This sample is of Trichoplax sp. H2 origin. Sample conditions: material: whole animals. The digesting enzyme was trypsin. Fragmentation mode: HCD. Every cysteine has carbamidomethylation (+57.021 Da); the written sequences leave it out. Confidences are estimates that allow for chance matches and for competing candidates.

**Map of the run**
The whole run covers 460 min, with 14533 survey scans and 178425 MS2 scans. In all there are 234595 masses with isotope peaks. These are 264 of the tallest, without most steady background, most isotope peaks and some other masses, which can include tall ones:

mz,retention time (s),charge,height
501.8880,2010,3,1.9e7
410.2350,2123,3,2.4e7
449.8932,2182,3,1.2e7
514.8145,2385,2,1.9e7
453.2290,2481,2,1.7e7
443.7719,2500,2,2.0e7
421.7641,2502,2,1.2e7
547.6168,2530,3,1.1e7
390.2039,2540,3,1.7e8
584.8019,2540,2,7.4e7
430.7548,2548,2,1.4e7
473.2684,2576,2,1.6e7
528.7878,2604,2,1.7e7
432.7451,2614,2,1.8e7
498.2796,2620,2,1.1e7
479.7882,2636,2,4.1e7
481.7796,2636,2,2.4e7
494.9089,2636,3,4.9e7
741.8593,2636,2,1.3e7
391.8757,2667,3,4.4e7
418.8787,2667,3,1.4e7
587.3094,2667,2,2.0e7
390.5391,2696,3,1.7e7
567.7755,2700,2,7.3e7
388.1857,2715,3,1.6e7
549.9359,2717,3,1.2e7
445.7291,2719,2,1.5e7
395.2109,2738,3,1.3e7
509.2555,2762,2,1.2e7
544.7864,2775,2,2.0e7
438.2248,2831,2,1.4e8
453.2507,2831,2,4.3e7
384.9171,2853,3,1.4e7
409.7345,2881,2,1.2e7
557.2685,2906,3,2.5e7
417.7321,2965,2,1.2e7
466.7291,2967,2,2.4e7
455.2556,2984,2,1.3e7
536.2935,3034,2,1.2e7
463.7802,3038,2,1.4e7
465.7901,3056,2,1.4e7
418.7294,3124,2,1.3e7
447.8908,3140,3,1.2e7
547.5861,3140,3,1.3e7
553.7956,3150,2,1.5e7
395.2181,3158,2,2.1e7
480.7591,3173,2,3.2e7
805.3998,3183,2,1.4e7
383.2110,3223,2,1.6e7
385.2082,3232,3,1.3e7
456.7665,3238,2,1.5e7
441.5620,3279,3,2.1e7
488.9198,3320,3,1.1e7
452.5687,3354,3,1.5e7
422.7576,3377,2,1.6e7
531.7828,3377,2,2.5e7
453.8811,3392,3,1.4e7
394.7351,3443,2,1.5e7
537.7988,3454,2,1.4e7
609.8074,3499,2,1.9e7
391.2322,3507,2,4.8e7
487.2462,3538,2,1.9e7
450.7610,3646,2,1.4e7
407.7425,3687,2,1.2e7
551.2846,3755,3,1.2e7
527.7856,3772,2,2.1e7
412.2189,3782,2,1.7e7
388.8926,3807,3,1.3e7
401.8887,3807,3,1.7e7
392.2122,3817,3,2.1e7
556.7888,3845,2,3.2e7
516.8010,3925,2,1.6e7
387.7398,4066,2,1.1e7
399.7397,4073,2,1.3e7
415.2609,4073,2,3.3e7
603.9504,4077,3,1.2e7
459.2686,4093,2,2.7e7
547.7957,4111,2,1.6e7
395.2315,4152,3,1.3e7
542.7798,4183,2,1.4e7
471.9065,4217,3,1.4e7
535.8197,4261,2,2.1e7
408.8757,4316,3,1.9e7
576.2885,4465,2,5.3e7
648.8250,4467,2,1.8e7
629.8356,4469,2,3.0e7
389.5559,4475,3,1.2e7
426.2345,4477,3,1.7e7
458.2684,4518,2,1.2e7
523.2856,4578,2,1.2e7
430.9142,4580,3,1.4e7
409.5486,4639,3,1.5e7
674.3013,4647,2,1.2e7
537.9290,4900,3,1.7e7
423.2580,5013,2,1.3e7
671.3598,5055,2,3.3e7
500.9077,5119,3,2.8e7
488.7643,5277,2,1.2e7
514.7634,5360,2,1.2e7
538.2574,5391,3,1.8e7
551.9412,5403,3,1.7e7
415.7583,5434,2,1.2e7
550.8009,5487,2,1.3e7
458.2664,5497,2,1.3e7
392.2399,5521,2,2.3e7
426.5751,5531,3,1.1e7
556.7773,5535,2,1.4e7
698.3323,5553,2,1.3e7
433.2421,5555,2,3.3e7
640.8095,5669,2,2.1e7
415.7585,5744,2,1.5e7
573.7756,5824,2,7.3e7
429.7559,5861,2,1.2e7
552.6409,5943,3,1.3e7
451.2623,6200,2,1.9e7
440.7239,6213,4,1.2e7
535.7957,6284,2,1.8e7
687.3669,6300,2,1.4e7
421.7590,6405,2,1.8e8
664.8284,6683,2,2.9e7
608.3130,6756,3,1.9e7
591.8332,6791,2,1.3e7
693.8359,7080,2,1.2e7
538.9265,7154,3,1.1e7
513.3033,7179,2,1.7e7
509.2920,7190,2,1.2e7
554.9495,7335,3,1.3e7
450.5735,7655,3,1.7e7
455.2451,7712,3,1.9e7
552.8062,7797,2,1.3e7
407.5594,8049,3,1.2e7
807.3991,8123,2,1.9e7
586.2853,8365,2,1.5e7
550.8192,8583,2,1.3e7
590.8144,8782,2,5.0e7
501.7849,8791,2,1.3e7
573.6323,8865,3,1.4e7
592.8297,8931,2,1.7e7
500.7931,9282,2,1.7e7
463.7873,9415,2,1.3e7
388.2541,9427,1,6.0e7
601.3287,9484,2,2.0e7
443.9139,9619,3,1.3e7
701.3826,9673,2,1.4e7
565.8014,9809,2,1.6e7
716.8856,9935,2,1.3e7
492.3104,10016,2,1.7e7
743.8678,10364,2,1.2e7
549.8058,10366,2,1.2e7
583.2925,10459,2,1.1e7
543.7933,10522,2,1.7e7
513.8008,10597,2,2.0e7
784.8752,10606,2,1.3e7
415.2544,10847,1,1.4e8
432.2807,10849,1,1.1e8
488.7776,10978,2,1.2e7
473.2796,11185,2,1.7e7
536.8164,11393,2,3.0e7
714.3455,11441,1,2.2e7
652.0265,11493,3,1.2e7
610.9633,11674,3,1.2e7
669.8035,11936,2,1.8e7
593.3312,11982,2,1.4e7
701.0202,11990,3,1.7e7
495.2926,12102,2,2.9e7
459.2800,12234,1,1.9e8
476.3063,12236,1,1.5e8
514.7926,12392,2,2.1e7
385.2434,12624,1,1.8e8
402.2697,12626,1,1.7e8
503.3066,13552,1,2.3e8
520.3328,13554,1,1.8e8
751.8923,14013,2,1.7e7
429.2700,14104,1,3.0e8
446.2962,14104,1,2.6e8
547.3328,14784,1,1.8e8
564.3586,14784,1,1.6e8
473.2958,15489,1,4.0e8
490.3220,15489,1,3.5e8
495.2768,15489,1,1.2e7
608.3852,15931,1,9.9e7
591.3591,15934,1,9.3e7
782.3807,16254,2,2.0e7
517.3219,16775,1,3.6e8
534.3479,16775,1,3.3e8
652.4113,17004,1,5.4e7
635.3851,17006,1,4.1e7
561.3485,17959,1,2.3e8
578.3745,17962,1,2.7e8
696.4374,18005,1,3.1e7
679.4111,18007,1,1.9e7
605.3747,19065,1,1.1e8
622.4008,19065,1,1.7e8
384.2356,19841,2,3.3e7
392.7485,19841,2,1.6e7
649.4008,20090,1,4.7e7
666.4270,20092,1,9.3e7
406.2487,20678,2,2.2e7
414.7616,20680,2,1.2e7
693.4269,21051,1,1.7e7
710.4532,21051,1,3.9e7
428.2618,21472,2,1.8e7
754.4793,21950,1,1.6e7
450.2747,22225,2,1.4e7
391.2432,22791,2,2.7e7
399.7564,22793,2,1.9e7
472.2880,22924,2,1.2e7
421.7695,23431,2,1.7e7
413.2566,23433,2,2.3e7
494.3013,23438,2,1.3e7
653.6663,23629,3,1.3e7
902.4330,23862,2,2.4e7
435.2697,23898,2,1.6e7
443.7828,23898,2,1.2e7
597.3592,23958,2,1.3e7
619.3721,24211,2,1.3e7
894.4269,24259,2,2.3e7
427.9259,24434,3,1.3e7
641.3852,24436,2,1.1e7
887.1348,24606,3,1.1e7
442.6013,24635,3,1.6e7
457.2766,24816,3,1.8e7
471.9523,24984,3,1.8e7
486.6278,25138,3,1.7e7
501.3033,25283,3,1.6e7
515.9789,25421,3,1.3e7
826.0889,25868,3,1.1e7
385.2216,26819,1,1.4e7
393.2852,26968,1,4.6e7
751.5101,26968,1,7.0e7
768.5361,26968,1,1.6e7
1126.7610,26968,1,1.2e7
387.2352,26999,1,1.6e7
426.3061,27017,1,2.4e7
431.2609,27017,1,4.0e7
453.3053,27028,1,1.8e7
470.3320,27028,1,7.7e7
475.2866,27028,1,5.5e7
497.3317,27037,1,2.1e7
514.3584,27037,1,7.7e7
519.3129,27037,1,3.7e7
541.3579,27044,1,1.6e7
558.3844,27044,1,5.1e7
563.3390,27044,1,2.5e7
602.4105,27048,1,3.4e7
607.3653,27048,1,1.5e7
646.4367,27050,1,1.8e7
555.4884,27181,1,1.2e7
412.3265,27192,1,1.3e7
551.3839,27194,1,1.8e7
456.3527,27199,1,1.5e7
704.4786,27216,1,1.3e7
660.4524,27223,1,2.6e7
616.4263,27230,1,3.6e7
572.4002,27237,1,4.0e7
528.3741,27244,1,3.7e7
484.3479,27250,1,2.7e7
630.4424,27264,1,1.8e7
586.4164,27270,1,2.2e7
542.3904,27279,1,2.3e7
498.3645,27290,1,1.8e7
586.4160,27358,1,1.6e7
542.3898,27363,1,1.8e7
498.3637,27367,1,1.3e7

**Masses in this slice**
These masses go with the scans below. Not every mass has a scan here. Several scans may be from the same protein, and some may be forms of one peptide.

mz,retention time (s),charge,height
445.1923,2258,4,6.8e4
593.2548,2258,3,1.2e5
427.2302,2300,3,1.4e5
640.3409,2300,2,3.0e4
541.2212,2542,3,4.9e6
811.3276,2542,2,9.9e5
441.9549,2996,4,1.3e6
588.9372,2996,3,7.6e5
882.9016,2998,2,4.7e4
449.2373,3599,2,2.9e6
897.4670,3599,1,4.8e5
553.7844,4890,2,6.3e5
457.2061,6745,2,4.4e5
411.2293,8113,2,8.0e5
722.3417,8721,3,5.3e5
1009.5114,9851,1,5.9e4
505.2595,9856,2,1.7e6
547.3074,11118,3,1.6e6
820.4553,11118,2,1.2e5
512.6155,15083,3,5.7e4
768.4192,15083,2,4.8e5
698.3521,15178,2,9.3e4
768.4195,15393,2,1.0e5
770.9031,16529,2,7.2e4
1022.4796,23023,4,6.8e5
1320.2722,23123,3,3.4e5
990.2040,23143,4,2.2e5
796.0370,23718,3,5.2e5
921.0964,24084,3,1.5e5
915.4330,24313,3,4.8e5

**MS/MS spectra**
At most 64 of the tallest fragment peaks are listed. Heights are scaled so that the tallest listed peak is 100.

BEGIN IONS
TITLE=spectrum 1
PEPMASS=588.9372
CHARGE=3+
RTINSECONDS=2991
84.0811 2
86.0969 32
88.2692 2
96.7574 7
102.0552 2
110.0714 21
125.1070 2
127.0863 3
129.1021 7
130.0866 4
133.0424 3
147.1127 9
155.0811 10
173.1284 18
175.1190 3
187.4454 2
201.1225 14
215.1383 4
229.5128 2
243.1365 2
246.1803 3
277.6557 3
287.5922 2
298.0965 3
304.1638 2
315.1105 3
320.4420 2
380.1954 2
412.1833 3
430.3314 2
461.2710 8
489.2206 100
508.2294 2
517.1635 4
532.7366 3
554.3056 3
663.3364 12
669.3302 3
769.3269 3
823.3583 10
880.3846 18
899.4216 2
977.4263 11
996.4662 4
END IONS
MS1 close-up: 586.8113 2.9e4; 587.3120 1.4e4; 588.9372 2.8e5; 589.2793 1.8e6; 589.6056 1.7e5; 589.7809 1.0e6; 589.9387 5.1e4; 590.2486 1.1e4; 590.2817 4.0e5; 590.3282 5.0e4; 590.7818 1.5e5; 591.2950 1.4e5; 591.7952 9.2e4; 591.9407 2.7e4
Fragment annotation:
  86.0969 immonium L/I
  102.0552 immonium E
  110.0714 immonium H
  133.0424 immonium C(cam)
  175.1190 y(1)
  215.1383 a(2)
  243.1365 b(2)
  277.6557 y(4) 2+
  304.1638 y(2)
  380.1954 b(3)
  508.2294 y(12) 3+
  554.3056 y(4)
  669.3302 y(5)
  769.3269 b(6)
  899.4216 y(7)
  996.4662 y(8)
Possible peptides:
  LEHCQTPTEDHLER (secure, 99%)

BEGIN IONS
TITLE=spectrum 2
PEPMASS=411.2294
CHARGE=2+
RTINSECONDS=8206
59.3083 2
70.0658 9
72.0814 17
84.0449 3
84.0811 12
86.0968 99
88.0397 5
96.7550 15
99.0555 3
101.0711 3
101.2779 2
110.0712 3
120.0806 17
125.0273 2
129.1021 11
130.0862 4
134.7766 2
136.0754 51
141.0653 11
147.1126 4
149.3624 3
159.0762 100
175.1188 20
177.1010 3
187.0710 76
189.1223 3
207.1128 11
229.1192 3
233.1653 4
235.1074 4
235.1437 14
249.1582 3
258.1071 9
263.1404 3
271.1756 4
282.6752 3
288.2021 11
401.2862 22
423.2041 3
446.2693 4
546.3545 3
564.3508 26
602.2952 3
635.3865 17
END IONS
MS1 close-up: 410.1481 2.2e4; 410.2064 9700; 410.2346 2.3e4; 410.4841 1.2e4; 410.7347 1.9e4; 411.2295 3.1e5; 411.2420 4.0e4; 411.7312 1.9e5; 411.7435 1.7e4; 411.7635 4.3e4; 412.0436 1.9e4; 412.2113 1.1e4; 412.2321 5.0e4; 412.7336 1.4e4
Fragment annotation:
  86.0968 immonium L/I
  88.0397 a(1)
  136.0754 immonium Y
  159.0762 a(2)
  175.1188 y(1)
  187.0710 b(2)
  207.1128 AY-CO internal
  235.1074 AY internal
  258.1071 b(3)
  271.1756 y(2)-NH3
  282.6752 y(4) 2+
  288.2021 y(2)
  401.2862 y(3)
  564.3508 y(4)
  635.3865 y(5)
Possible peptides:
  DAAYLLR (secure, 98%)

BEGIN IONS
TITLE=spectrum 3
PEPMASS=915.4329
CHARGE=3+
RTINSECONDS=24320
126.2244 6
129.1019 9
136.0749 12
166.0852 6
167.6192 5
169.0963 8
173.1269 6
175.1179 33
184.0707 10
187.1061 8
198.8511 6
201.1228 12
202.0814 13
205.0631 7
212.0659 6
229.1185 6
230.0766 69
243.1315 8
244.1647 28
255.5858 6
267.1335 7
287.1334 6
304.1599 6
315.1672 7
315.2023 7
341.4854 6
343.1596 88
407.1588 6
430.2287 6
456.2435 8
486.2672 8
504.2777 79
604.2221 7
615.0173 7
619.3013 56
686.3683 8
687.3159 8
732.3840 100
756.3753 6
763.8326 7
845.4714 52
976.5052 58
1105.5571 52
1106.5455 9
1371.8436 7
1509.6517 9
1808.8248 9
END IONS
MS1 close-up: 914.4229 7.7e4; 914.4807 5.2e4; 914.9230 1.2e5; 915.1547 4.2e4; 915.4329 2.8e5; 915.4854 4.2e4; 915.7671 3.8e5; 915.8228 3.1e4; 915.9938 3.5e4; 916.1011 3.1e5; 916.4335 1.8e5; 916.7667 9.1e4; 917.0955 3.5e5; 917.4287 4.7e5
Fragment annotation:
  173.1269 SI-CO internal
  175.1179 y(1)
  201.1228 SI internal
  202.0814 a(2)
  212.0659 b(2)-H2O
  229.1185 DI internal
  230.0766 b(2)
  243.1315 IE internal
  287.1334 y(2)-NH3
  304.1599 y(2)
  315.1672 a(3)
  343.1596 b(3)
  456.2435 b(4)
  486.2672 y(4)-H2O
  504.2777 y(4)
  619.3013 y(5)
  687.3159 b(6)
  732.3840 y(6)
  763.8326 b(14) 2+
  845.4714 y(7)
  976.5052 y(8)
  1105.5571 y(9)
Possible peptides:
  NDILCAIHTNGDDSIEMILDSIER (secure, 99%)

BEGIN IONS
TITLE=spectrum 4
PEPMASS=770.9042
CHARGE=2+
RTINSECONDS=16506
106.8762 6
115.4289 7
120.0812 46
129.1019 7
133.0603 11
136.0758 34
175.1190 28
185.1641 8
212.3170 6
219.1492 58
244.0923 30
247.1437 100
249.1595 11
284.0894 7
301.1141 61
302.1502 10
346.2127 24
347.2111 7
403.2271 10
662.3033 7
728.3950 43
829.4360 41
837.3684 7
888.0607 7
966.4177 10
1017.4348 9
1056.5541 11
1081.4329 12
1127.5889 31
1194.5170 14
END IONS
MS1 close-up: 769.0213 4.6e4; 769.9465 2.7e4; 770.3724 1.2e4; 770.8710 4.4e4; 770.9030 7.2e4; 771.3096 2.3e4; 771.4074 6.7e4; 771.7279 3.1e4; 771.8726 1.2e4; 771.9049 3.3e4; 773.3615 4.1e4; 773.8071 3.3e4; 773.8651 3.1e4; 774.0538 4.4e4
Fragment annotation:
  175.1190 y(1)
  244.0923 b(2)
  284.0894 b(3)-NH3
  301.1141 b(3)
  403.2271 y(3)
  728.3950 y(6)
  829.4360 y(7)
  1056.5541 y(9)
  1127.5889 y(10)
Possible peptides:
  DQGLANITPLDLDR (secure, 99%)

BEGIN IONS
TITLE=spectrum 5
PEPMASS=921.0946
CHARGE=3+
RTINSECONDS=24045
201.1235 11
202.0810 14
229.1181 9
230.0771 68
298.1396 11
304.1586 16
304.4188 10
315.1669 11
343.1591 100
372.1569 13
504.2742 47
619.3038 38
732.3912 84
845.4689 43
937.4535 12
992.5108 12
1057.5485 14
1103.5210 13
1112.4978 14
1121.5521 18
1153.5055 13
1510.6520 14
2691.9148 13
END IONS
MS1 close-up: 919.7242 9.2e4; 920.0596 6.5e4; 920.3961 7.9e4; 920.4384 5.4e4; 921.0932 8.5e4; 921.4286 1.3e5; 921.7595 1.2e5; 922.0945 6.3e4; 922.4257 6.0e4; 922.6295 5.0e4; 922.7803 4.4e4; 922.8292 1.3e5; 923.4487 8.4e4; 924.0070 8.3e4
Relative to scan 3, this peptide measures about 16.99 Da heavier. Recurring here: that scan's b(2), b(3), y(2), y(4), y(5), y(6) and y(7).
Fragment annotation:
  201.1235 SI internal
  202.0810 a(2)
  229.1181 DI internal
  230.0771 b(2)
  304.1586 y(2)
  315.1669 a(3)
  343.1591 b(3)
  504.2742 y(4)
  619.3038 y(5)
  732.3912 y(6)
  845.4689 y(7)
  937.4535 b(8)
  992.5108 y(8)
  1057.5485 y(9)-CH4SO
  1103.5210 y(9)-H2O
  1121.5521 y(9)
  1153.5055 y(20) 2+
Possible peptides:
  NDILCAIHTN[+0.9840]GDDSIEM[+15.9949]ILDSIER (probable, 90%)

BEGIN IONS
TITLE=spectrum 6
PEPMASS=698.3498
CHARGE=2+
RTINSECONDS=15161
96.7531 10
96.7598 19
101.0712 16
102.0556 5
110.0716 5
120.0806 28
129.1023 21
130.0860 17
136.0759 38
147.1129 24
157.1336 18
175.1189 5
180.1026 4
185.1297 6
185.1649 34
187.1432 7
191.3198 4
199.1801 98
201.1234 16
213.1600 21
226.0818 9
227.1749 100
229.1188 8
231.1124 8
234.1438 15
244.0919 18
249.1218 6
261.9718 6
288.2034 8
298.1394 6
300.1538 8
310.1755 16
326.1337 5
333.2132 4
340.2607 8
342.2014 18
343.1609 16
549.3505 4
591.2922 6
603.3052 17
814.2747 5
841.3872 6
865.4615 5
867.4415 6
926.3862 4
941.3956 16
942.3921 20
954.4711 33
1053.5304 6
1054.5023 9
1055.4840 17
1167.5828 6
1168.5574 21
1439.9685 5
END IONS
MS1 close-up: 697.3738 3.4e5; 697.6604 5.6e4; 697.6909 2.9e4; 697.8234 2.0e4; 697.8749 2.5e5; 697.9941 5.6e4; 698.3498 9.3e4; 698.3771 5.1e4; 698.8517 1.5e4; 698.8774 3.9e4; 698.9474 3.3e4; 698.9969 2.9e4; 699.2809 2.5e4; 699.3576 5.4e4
Fragment annotation:
  101.0712 a(1)
  102.0556 immonium E
  129.1023 y(1)-H2O
  130.0860 y(1)-NH3
  136.0759 immonium Y
  147.1129 y(1)
  226.0818 b(2)-H2O
  234.1438 y(2)
  244.0919 b(2)
  326.1337 b(3)-NH3
  333.2132 y(3)
  343.1609 b(3)
  591.2922 y(5)
  867.4415 y(7)
  954.4711 y(8)
  1053.5304 y(9)
Possible peptides:
  QDVVSYLEEVSK (probable, 90%)

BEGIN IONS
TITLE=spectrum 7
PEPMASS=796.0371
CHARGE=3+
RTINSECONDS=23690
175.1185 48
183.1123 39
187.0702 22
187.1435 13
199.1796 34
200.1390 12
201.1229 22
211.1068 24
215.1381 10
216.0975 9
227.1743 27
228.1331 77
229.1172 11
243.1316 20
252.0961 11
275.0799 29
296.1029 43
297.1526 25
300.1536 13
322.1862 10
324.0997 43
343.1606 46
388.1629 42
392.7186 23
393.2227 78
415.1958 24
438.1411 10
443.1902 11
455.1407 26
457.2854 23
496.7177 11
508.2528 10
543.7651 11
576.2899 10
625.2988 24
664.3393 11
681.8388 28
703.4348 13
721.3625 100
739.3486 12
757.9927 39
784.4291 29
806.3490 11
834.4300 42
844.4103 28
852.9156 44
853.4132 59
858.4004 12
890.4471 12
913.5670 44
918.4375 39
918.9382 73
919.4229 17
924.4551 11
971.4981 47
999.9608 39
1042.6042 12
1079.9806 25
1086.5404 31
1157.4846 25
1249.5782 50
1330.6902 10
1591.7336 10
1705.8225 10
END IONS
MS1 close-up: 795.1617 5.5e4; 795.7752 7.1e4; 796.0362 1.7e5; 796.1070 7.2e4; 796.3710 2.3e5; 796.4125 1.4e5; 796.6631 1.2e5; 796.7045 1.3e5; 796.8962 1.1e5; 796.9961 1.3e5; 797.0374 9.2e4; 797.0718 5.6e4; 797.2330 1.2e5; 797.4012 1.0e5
Fragment annotation:
  175.1185 y(1)
  187.0702 DA internal
  200.1390 a(2)
  201.1229 DI-CO internal
  211.1068 b(2)-NH3
  228.1331 b(2)
  229.1172 DI internal
  275.0799 NC internal
  296.1029 CY-CO internal
  322.1862 y(2)
  324.0997 CY internal
  343.1606 LND internal
  388.1629 b(3)
  393.2227 y(3)
  438.1411 NCY internal
  455.1407 CYM internal
  508.2528 y(4)
  543.7651 y(10) 2+
  625.2988 y(11) 2+
  664.3393 y(6)
  681.8388 y(12) 2+
  721.3625 y(7)
  739.3486 y(13) 2+
  834.4300 y(8)
  844.4103 y(15)-NH3 2+
  852.9156 y(15) 2+
  853.4132 y(15) 2+ isotope
  918.4375 y(16) 2+
  918.9382 y(16) 2+ isotope
  971.4981 y(9)
  999.9608 y(17) 2+
  1079.9806 y(18) 2+
  1086.5404 y(10)
  1249.5782 y(11)
  1591.7336 y(14)
Possible peptides:
  INCYMLNDIYDHLGGVDAFR (secure, 99%)

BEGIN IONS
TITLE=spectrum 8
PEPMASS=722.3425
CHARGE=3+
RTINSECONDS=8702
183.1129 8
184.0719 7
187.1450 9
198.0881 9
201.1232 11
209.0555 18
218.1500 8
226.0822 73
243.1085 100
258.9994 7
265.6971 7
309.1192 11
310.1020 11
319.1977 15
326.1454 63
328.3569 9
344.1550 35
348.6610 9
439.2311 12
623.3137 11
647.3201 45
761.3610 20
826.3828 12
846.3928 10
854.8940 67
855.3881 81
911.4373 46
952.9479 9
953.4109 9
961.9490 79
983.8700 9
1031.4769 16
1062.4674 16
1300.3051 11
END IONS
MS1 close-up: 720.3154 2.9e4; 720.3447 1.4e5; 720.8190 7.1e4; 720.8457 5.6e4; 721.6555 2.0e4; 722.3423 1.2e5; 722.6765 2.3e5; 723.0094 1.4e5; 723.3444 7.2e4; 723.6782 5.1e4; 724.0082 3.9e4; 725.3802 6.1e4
Fragment annotation:
  201.1232 y(2)-NH3
  218.1500 y(2)
  226.0822 b(2)-NH3
  243.1085 b(2)
  319.1977 y(3)
  326.1454 b(3)-H2O
  344.1550 b(3)
  439.2311 b(4)-H2O
  647.3201 y(6)
  761.3610 y(7)
  826.3828 y(14) 2+
  854.8940 y(15) 2+
  855.3881 y(15) 2+ isotope
  911.4373 y(16) 2+
  952.9479 y(17)-H2O 2+
Possible peptides:
  NQTIGPDRVEYMNPCATAK (probable, 90%)

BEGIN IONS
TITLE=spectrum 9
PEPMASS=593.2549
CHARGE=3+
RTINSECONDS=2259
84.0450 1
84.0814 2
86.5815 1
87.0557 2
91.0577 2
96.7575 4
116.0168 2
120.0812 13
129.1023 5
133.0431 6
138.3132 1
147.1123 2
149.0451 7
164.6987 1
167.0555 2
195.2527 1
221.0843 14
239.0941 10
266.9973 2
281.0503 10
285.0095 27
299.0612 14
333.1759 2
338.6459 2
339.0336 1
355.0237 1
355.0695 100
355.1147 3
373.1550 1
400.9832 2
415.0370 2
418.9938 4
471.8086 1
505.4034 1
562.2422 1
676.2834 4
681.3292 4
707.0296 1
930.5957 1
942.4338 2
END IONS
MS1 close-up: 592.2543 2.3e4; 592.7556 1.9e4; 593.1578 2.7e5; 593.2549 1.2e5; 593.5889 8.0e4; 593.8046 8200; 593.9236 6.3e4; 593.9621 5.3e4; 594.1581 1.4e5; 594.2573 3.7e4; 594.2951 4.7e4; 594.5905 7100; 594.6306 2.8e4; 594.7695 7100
Fragment annotation:
  84.0450 immonium E-H2O
  84.0814 immonium K-NH3
  87.0557 immonium N
  120.0812 immonium F
  129.1023 y(1)-H2O
  133.0431 immonium C(cam)
  147.1123 y(1)
  333.1759 y(3)
  338.6459 b(6) 2+
  562.2422 b(5)
  676.2834 b(6)
  681.3292 y(7)
  942.4338 y(10)
Possible peptides:
  RSTGCNCGGFGGPHGEK (probable, 90%)

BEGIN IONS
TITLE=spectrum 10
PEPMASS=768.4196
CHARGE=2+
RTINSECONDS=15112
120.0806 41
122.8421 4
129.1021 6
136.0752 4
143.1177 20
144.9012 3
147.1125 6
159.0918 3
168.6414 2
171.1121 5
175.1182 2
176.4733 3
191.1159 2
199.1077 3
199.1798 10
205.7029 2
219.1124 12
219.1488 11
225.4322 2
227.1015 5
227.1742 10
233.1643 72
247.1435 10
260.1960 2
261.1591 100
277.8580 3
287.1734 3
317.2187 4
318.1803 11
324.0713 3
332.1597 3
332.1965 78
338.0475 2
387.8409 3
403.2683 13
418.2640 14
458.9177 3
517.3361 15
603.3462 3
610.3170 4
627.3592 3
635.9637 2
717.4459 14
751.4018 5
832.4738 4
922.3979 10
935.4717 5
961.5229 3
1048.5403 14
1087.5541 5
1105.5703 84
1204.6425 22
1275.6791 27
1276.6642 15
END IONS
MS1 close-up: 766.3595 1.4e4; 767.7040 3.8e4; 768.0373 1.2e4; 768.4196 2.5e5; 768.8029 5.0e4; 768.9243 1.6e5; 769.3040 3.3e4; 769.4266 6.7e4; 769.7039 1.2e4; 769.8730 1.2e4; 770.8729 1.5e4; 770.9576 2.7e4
Fragment annotation:
  120.0806 immonium F
  129.1021 y(1)-H2O
  143.1177 AV-CO internal
  147.1125 y(1)
  171.1121 AV internal
  191.1159 FA-CO internal
  219.1124 FA internal
  233.1643 a(2)
  260.1960 y(2)
  261.1591 b(2)
  317.2187 y(3)
  318.1803 FAV internal
  332.1965 b(3)
  418.2640 y(4)
  517.3361 y(5)
  717.4459 y(7)
  832.4738 y(8)
  961.5229 y(9)
  1048.5403 y(10)
  1087.5541 y(11)-H2O
  1105.5703 y(11)
  1204.6425 y(12)
  1275.6791 y(13)
Possible peptides:
  IFAVGSEDSIVTGLK (secure, 99%)

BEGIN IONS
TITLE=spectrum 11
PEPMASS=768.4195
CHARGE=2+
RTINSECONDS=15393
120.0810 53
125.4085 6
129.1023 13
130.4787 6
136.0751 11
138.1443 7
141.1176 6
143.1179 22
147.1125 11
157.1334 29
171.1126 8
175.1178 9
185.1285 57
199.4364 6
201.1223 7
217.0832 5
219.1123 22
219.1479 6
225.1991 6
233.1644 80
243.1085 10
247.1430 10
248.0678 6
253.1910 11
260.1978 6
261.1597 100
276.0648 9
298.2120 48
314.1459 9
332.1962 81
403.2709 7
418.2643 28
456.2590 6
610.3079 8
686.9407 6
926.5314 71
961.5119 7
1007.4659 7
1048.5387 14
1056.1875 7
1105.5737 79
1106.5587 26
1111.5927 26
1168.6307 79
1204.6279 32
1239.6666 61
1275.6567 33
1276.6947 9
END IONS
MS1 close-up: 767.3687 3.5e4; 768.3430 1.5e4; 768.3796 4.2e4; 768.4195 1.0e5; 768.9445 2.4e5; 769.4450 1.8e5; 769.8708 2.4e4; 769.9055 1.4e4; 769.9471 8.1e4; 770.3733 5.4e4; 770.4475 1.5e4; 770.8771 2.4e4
Same precursor as scan 10, but 5 min later. Shared peaks include that scan's y(1), y(2), y(4), y(9), y(10), y(11), y(12) and y(13).
Fragment annotation:
  120.0810 immonium F
  129.1023 y(1)-H2O
  143.1179 AV-CO internal
  147.1125 y(1)
  171.1126 AV internal
  201.1223 SI internal
  217.0832 SE internal
  219.1123 FA internal
  233.1644 a(2)
  260.1978 y(2)
  261.1597 b(2)
  332.1962 b(3)
  418.2643 y(4)
  961.5119 y(9)
  1048.5387 y(10)
  1105.5737 y(11)
  1204.6279 y(12)
  1275.6567 y(13)
Possible peptides:
  IFAVGSEDSIVTGLK (secure, 99%)
Likely co-fragmented peptide: ALIAGGGAPEIEVALR (2+, m/z 768.94): y(1) 175.1178, b(2) 185.1285, b(3) 298.2120, y(8) 926.5314, y(12) 1168.6307, y(13) 1239.6666

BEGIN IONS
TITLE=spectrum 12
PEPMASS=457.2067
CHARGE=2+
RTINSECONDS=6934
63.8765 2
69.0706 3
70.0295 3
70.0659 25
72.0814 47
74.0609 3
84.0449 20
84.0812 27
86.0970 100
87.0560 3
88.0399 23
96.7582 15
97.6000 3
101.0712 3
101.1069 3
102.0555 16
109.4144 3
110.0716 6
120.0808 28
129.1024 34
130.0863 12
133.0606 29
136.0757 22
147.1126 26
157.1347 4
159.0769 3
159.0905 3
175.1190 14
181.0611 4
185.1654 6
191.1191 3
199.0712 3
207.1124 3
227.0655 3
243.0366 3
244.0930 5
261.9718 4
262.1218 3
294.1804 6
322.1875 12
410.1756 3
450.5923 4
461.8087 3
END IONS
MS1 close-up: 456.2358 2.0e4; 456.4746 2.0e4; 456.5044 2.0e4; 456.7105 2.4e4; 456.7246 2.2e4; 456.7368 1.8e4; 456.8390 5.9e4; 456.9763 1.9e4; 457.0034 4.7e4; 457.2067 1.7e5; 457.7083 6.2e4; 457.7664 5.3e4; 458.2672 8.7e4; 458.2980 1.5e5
Fragment annotation: no assignments
Possible peptides: not identified

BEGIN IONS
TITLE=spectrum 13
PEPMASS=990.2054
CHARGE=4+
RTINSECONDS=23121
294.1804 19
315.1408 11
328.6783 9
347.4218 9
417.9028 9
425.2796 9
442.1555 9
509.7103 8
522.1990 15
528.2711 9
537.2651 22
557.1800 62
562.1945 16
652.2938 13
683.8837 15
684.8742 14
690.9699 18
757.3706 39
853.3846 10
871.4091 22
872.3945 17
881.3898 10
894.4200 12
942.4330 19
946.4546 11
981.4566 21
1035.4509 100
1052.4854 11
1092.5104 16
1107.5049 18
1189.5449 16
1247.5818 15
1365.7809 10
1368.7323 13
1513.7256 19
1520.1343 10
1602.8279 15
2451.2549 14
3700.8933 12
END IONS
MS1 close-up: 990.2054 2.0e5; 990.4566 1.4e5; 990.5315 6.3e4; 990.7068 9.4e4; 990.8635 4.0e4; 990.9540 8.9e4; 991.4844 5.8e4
Fragment annotation:
  442.1555 PNDD internal
  522.1990 WGYD internal
  537.2651 y(5)
  557.1800 PNDDD internal
  562.1945 b(5)
  652.2938 y(6)
  757.3706 y(14) 2+
  853.3846 b(8)-H2O
  871.4091 b(8)
  872.3945 y(16) 2+
  894.4200 y(8)
  942.4330 b(9)
  981.4566 y(9)
  1035.4509 y(19) 2+
  1052.4854 y(10)
  1189.5449 y(11)
  1247.5818 y(23) 2+
  1513.7256 y(14)
Possible peptides:
  TSEEDPIVAWGYDPTLLPNDDDPNIHASEIDFEGGK via the M+1 peak (probable, 90%)

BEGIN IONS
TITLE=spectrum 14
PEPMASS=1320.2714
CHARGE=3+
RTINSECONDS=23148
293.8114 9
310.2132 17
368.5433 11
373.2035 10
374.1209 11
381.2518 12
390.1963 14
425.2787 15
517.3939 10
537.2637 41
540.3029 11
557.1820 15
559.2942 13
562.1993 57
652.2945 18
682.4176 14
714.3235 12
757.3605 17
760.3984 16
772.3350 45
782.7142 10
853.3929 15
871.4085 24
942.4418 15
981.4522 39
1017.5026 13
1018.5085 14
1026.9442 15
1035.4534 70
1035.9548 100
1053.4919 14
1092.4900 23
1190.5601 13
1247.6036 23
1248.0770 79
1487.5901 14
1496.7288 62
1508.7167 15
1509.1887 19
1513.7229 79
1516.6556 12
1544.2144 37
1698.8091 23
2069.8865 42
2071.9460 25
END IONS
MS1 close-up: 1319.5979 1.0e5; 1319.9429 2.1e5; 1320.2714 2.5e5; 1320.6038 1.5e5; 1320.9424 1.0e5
Fragment annotation:
  310.2132 PIV internal
  374.1209 EED internal
  381.2518 PIVA internal
  390.1963 y(4)
  425.2787 PTLL internal
  537.2637 y(5)
  562.1993 b(5)
  652.2945 y(6)
  757.3605 y(14) 2+
  772.3350 b(7)
  853.3929 b(8)-H2O
  871.4085 b(8)
  942.4418 b(9)
  981.4522 y(9)
  1026.9442 y(19)-H2O 2+
  1035.4534 y(10)-NH3
  1035.9548 y(19) 2+
  1092.4900 y(20) 2+
  1190.5601 y(22)-H2O 2+
  1248.0770 y(23) 2+
  1496.7288 y(14)-NH3
  1513.7229 y(14)
  1544.2144 y(28) 2+
  1698.8091 y(31) 2+
Possible peptides:
  TSEEDPIVAWGYDPTLLPN[+0.9840]DDDPNIHASEIDFEGGK via the M+1 peak (favoured, 65%)
  TSEEDPIVAWGYDPTLLPNDDDPNIHASEIDFEGGK via the M+2 peak (outside chance, 25%)

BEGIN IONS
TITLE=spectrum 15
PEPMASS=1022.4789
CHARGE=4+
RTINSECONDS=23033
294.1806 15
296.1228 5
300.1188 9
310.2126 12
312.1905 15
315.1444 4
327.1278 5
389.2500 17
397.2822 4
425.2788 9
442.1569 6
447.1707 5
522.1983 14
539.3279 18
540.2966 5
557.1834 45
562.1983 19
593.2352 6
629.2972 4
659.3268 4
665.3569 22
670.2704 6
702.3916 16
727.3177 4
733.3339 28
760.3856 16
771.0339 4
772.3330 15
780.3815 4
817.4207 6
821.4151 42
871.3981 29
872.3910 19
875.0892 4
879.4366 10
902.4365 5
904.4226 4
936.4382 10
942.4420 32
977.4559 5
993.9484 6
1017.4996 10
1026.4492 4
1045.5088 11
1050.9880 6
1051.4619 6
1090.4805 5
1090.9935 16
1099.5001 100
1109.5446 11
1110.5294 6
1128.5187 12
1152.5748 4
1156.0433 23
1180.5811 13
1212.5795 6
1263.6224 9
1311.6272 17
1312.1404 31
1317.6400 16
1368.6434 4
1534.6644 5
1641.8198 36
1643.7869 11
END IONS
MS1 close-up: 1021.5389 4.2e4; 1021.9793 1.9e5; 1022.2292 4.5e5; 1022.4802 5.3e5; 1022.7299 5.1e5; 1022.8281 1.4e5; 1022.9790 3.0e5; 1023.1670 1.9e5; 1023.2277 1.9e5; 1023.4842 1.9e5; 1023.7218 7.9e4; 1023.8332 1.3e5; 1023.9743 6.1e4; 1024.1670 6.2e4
Fragment annotation:
  294.1806 PTL-H2O internal
  300.1188 b(3)-H2O
  310.2126 PIV internal
  312.1905 PTL internal
  315.1444 AWG internal
  327.1278 PND internal
  389.2500 y(4)
  442.1569 PNDD internal
  447.1707 b(4)
  522.1983 WGYD internal
  557.1834 PNDDD internal
  562.1983 b(5)
  659.3268 y(12) 2+
  665.3569 y(6)
  733.3339 y(20) 3+
  771.0339 y(21) 3+
  772.3330 b(7)
  780.3815 y(7)
  821.4151 y(15) 2+
  871.3981 b(8)
  936.4382 y(17) 2+
  942.4420 b(9)
  993.9484 y(18) 2+
  1050.9880 y(19) 2+
  1090.4805 y(20)-H2O 2+
  1090.9935 y(20)-NH3 2+
  1099.5001 y(20) 2+
  1109.5446 y(10)
  1128.5187 b(10)
  1156.0433 y(21) 2+
  1180.5811 y(11)
  1212.5795 y(22) 2+
  1311.6272 y(24) 2+
  1317.6400 y(12)
  1641.8198 y(15)
Possible peptides:
  TSEEDPIVAWGYDPTLLPNDDDPNIHASEIDFEGGKK via the M+2 peak (secure, 99%)

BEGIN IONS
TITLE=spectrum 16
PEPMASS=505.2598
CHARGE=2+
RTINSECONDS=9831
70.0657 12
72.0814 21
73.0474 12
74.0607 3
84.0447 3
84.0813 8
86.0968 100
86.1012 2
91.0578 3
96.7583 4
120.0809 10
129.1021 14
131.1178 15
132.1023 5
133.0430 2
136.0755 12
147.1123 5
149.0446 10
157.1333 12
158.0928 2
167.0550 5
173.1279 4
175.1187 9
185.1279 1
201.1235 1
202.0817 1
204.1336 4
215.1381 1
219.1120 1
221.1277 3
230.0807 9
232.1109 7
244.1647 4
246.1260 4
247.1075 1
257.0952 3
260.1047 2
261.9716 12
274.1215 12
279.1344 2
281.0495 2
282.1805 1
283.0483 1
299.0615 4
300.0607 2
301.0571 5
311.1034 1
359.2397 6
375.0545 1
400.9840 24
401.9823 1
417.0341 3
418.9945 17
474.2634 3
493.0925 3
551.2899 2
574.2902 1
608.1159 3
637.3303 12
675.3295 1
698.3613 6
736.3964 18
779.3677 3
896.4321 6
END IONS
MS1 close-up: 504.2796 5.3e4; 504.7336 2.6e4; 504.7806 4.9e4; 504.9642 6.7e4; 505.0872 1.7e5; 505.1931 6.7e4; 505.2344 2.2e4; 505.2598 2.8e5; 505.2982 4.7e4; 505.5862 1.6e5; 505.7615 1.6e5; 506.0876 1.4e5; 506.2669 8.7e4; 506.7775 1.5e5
Fragment annotation:
  72.0814 immonium V
  86.0968 immonium L/I
  133.0430 immonium C(cam)
  136.0755 immonium Y
  157.1333 AL-CO internal
  158.0928 y(1)-NH3
  175.1187 y(1)
  185.1279 AL internal
  232.1109 CV-CO internal
  246.1260 a(2)
  260.1047 CV internal
  274.1215 b(2)
  359.2397 y(3)
  474.2634 y(4)
  637.3303 y(5)
  736.3964 y(6)
  896.4321 y(7)
Possible peptides:
  ICVYDALR (secure, 99%)

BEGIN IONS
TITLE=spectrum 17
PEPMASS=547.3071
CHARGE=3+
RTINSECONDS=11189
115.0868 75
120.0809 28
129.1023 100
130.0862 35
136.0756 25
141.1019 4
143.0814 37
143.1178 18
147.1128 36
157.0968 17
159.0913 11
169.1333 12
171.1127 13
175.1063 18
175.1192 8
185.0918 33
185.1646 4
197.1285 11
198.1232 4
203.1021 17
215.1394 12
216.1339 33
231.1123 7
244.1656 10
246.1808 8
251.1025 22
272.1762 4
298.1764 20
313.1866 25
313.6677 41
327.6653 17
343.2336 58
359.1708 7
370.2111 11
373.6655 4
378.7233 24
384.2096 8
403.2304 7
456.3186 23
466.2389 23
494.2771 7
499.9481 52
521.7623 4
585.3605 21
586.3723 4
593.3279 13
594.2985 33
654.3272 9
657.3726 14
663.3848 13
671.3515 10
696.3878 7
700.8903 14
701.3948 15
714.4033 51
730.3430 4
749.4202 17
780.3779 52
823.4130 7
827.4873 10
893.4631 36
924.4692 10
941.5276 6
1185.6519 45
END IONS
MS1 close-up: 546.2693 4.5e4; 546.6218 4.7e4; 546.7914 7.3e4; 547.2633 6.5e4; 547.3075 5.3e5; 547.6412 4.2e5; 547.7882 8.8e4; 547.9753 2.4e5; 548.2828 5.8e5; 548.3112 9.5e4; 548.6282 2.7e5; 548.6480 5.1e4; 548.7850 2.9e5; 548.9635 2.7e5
Fragment annotation:
  115.0868 a(2)
  120.0809 immonium F
  129.1023 y(1)-H2O
  130.0862 y(1)-NH3
  143.0814 b(2)
  147.1128 y(1)
  246.1808 y(2)
  313.1866 PSK internal
  343.2336 y(3)
  359.1708 PFN internal
  456.3186 y(4)
  499.9481 y(13) 3+
  585.3605 y(5)
  593.3279 y(10) 2+
  657.3726 y(11) 2+
  671.3515 PSKPFN internal
  696.3878 y(6)-H2O
  700.8903 y(12) 2+
  701.3948 y(12) 2+ isotope
  714.4033 y(6)
  730.3430 PFNIEE internal
  749.4202 y(13) 2+
  827.4873 y(7)
  941.5276 y(8)
  1185.6519 y(10)
Possible peptides:
  AAPSKPFNIEELPVK (secure, 99%)
Likely co-fragmented peptide: TTLWQGFSR (2+, m/z 548.28): y(1) 175.1192, b(2) 203.1021, y(4) 466.2389, y(5) 594.2985, y(6) 780.3779, y(7) 893.4631

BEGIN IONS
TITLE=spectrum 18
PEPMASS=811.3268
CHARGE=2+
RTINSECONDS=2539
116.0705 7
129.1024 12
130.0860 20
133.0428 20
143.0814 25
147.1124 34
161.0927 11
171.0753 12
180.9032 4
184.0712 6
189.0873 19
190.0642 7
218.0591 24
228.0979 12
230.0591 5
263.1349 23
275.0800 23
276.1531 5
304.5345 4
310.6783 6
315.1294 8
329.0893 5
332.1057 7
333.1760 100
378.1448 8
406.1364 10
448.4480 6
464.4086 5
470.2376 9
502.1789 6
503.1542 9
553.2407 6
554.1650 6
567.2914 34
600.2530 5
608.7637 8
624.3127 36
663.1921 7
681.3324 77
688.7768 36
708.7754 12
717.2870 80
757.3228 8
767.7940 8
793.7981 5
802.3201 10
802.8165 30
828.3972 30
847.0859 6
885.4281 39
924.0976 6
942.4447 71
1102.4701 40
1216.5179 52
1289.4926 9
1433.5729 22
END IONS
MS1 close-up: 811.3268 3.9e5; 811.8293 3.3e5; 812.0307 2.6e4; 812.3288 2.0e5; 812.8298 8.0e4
Compared with scan 9, this peptide measures about 156.10 Da lighter. Recurring here: scan 9's y(1), y(3), y(7) and y(10). Moved by the same mass: that scan's b(5) to 406.1364 (b(4) here).
Fragment annotation:
  129.1024 y(1)-H2O
  130.0860 y(1)-NH3
  133.0428 immonium C(cam)
  147.1124 y(1)
  161.0927 a(2)
  171.0753 b(2)-H2O
  189.0873 b(2)
  190.0642 GC-CO internal
  218.0591 GC internal
  228.0979 b(3)-H2O
  275.0800 CN internal
  276.1531 y(2)
  332.1057 GCN internal
  333.1760 y(3)
  378.1448 a(4)
  406.1364 b(4)
  470.2376 y(4)
  502.1789 b(5)-H2O
  503.1542 b(5)-NH3
  567.2914 y(5)
  600.2530 y(12)-NH3 2+
  608.7637 y(12) 2+
  624.3127 y(6)
  663.1921 b(6)-NH3
  681.3324 y(7)
  688.7768 y(13) 2+
  708.7754 y(14)-NH3 2+
  717.2870 y(14) 2+
  802.3201 precursor-H2O 2+
  802.8165 precursor-NH3 2+
  828.3972 y(8)
  885.4281 y(9)
  942.4447 y(10)
  1102.4701 y(11)
  1216.5179 y(12)
  1289.4926 b(13)
  1433.5729 y(14)
Possible peptides:
  STGCNCGGFGGPHGEK (secure, 99%)

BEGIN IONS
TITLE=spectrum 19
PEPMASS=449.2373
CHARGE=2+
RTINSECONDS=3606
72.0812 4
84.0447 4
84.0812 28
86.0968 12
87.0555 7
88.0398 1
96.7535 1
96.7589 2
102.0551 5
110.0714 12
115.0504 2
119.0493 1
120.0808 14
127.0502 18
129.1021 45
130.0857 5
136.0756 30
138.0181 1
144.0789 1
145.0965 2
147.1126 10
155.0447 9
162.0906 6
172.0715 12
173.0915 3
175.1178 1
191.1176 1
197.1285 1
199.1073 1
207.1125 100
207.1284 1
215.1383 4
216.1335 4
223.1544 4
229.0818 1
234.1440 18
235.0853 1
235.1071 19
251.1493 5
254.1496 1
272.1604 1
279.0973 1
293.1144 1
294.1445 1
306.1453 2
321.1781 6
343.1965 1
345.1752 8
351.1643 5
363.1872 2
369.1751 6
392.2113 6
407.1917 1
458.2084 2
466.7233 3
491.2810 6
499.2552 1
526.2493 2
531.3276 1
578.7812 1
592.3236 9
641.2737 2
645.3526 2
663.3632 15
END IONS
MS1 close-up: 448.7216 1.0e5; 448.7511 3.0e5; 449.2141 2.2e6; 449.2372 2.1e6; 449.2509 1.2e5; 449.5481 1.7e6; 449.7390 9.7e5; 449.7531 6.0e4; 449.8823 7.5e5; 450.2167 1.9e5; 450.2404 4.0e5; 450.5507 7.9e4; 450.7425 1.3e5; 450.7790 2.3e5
Fragment annotation:
  72.0812 immonium V
  84.0812 immonium K-NH3
  120.0808 immonium F
  129.1021 y(1)-H2O
  130.0857 y(1)-NH3
  145.0965 AT-CO internal
  147.1126 y(1)
  173.0915 AT internal
  207.1125 a(2)
  216.1335 y(2)-H2O
  234.1440 y(2)
  235.1071 b(2)
  254.1496 ATV-H2O internal
  272.1604 ATV internal
  306.1453 b(3)
  321.1781 y(3)
  343.1965 ATVA internal
  345.1752 VASS internal
  392.2113 y(4)
  407.1917 b(4)
  491.2810 y(5)
  592.3236 y(6)
  645.3526 y(7)-H2O
  663.3632 y(7)
Possible peptides:
  SFATVASSK (secure, 99%)

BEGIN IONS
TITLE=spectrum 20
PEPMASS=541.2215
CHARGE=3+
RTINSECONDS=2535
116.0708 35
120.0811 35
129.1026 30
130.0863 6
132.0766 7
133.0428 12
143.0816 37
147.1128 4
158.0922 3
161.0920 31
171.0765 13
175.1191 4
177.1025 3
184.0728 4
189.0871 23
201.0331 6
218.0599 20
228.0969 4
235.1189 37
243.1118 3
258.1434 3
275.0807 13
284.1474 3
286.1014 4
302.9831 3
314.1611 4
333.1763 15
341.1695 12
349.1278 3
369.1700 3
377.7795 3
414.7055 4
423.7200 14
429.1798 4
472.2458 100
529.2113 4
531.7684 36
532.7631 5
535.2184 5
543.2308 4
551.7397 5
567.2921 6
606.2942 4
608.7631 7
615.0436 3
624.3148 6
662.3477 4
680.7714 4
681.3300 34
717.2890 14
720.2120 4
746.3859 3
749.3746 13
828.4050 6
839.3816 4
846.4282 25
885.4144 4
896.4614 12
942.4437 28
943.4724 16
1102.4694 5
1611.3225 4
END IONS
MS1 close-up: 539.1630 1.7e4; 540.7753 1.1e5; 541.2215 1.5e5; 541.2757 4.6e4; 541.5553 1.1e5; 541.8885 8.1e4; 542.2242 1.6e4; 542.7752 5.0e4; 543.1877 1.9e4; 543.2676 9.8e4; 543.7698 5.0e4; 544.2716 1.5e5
The same neutral mass as scan 18, in a different charge state and at about the same time. The peaks in common include scan 18's y(6), y(7), y(8), y(9), y(10), y(11), y(12) 2+ and y(14) 2+.
Fragment annotation:
  120.0811 immonium F
  129.1026 y(1)-H2O
  130.0863 y(1)-NH3
  133.0428 immonium C(cam)
  147.1128 y(1)
  161.0920 a(2)
  171.0765 b(2)-H2O
  189.0871 b(2)
  228.0969 b(3)-H2O
  258.1434 y(2)-H2O
  275.0807 CGG internal
  284.1474 y(5) 2+
  333.1763 y(3)
  341.1695 y(7) 2+
  414.7055 y(8) 2+
  535.2184 precursor-H2O 3+
  543.2308 y(11)-NH3 2+
  551.7397 y(11) 2+
  567.2921 y(5)
  606.2942 y(6)-H2O
  608.7631 y(12) 2+
  624.3148 y(6)
  681.3300 y(7)
  717.2890 y(14) 2+
  720.2120 b(7)-NH3
  828.4050 y(8)
  885.4144 y(9)
  942.4437 y(10)
  1102.4694 y(11)
Possible peptides:
  STGCNCGGFGGPHGEK (secure, 99%)

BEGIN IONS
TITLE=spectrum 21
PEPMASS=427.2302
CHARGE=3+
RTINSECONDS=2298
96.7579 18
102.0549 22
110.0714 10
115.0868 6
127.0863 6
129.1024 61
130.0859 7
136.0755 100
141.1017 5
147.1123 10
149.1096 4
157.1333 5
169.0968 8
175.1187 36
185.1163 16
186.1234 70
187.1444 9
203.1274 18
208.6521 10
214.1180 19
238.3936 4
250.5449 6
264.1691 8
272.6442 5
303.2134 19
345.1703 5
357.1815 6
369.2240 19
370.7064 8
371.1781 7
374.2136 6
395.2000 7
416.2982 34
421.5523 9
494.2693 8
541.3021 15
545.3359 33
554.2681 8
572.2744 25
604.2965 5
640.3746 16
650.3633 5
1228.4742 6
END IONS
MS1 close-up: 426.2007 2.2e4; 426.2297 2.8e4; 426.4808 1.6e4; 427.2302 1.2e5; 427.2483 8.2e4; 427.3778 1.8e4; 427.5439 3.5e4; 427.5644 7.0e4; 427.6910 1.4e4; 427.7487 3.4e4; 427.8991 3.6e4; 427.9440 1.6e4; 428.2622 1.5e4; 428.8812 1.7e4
Fragment annotation:
  102.0549 immonium E
  136.0755 immonium Y
  175.1187 y(1)
  208.6521 y(3) 2+
  264.1691 y(4)-H2O 2+
  303.2134 y(2)
  357.1815 b(3)
  416.2982 y(3)
  421.5523 precursor-NH3 3+
  545.3359 y(4)
  554.2681 b(5)-H2O
  572.2744 b(5)
Possible peptides:
  AREQSYEIKR (secure, 99%)

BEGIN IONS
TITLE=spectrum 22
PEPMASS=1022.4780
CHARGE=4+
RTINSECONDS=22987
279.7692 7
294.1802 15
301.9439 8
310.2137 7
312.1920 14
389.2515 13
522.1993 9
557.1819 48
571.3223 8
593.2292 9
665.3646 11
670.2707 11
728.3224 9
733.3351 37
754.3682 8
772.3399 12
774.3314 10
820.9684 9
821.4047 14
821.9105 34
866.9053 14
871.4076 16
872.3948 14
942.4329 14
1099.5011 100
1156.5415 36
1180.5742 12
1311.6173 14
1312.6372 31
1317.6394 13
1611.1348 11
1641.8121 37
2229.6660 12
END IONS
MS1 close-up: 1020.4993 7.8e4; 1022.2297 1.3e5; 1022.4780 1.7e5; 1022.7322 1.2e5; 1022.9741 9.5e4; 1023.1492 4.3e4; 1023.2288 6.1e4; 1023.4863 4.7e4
Fragment annotation:
  294.1802 PTL-H2O internal
  310.2137 PIV internal
  312.1920 PTL internal
  389.2515 y(4)
  522.1993 WGYD internal
  557.1819 PNDDD internal
  665.3646 y(6)
  733.3351 y(20) 3+
  772.3399 b(7)
  821.4047 y(15) 2+
  821.9105 y(15) 2+ isotope
  871.4076 b(8)
  942.4329 b(9)
  1099.5011 y(20) 2+
  1180.5742 y(11)
  1311.6173 y(24) 2+
  1317.6394 y(12)
  1641.8121 y(15)
Possible peptides:
  TSEEDPIVAWGYDPTLLPNDDDPNIHASEIDFEGGKK via the M+2 peak (probable, 90%)

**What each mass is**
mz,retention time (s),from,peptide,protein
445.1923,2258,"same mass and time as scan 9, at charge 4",RSTGCNCGGFGGPHGEK,Amidohydrolase 3 domain-containing protein (B3SCP8)
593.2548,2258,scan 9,RSTGCNCGGFGGPHGEK,Amidohydrolase 3 domain-containing protein (B3SCP8)
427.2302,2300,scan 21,AREQSYEIKR,Amidohydrolase 3 domain-containing protein (B3SCP8)
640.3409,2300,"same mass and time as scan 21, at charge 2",AREQSYEIKR,Amidohydrolase 3 domain-containing protein (B3SCP8)
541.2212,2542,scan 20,STGCNCGGFGGPHGEK,Amidohydrolase 3 domain-containing protein (B3SCP8)
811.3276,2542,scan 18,STGCNCGGFGGPHGEK,Amidohydrolase 3 domain-containing protein (B3SCP8)
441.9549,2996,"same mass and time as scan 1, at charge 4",LEHCQTPTEDHLER,Amidohydrolase 3 domain-containing protein (B3SCP8)
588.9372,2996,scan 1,LEHCQTPTEDHLER,Amidohydrolase 3 domain-containing protein (B3SCP8)
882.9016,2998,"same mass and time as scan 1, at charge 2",LEHCQTPTEDHLER,Amidohydrolase 3 domain-containing protein (B3SCP8)
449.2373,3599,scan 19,SFATVASSK,Amidohydrolase 3 domain-containing protein (B3SCP8)
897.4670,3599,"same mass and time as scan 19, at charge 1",SFATVASSK,Amidohydrolase 3 domain-containing protein (B3SCP8)
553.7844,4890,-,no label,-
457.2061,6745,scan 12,no label,-
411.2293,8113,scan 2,DAAYLLR,Amidohydrolase 3 domain-containing protein (B3SCP8)
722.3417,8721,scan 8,NQTIGPDRVEYMNPCATAK,Amidohydrolase 3 domain-containing protein (B3SCP8)
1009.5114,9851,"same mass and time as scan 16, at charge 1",ICVYDALR,Amidohydrolase 3 domain-containing protein (B3SCP8)
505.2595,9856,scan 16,ICVYDALR,Amidohydrolase 3 domain-containing protein (B3SCP8)
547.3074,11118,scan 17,AAPSKPFNIEELPVK,Amidohydrolase 3 domain-containing protein (B3SCP8)
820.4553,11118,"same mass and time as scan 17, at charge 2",AAPSKPFNIEELPVK,Amidohydrolase 3 domain-containing protein (B3SCP8)
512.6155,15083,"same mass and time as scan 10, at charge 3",IFAVGSEDSIVTGLK,Amidohydrolase 3 domain-containing protein (B3SCP8)
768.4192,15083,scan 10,IFAVGSEDSIVTGLK,Amidohydrolase 3 domain-containing protein (B3SCP8)
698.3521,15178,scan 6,QDVVSYLEEVSK,Amidohydrolase 3 domain-containing protein (B3SCP8)
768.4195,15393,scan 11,IFAVGSEDSIVTGLK,Amidohydrolase 3 domain-containing protein (B3SCP8)
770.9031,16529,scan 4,DQGLANITPLDLDR,Amidohydrolase 3 domain-containing protein (B3SCP8)
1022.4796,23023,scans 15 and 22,TSEEDPIVAWGYDPTLLPNDDDPNIHASEIDFEGGKK via the M+2 peak,Amidohydrolase 3 domain-containing protein (B3SCP8)
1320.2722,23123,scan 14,TSEEDPIVAWGYDPTLLPN[+0.9840]DDDPNIHASEIDFEGGK via the M+1 peak (uncertain),Amidohydrolase 3 domain-containing protein (B3SCP8)
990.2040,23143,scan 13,TSEEDPIVAWGYDPTLLPNDDDPNIHASEIDFEGGK via the M+1 peak,Amidohydrolase 3 domain-containing protein (B3SCP8)
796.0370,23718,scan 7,INCYMLNDIYDHLGGVDAFR,Amidohydrolase 3 domain-containing protein (B3SCP8)
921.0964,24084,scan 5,NDILCAIHTN[+0.9840]GDDSIEM[+15.9949]ILDSIER,Amidohydrolase 3 domain-containing protein (B3SCP8)
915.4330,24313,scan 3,NDILCAIHTNGDDSIEMILDSIER,Amidohydrolase 3 domain-containing protein (B3SCP8)

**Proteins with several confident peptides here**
- Scans 1, 2, 3, 4, 5, 6, 7, 8, 9, 10, 11, 13, 14, 15, 16, 17, 18, 19, 20, 21 and 22: 16 peptides of Amidohydrolase 3 domain-containing protein (TRIADDRAFT_62053, B3SCP8, Trichoplax adhaerens). These scans cover residues 7-23, 40-54, 81-105, 158-206, 276-284, 317-336, 376-389, 397-420, 434-447, 471-489, 532-539 and 544-550 of its 601 residues.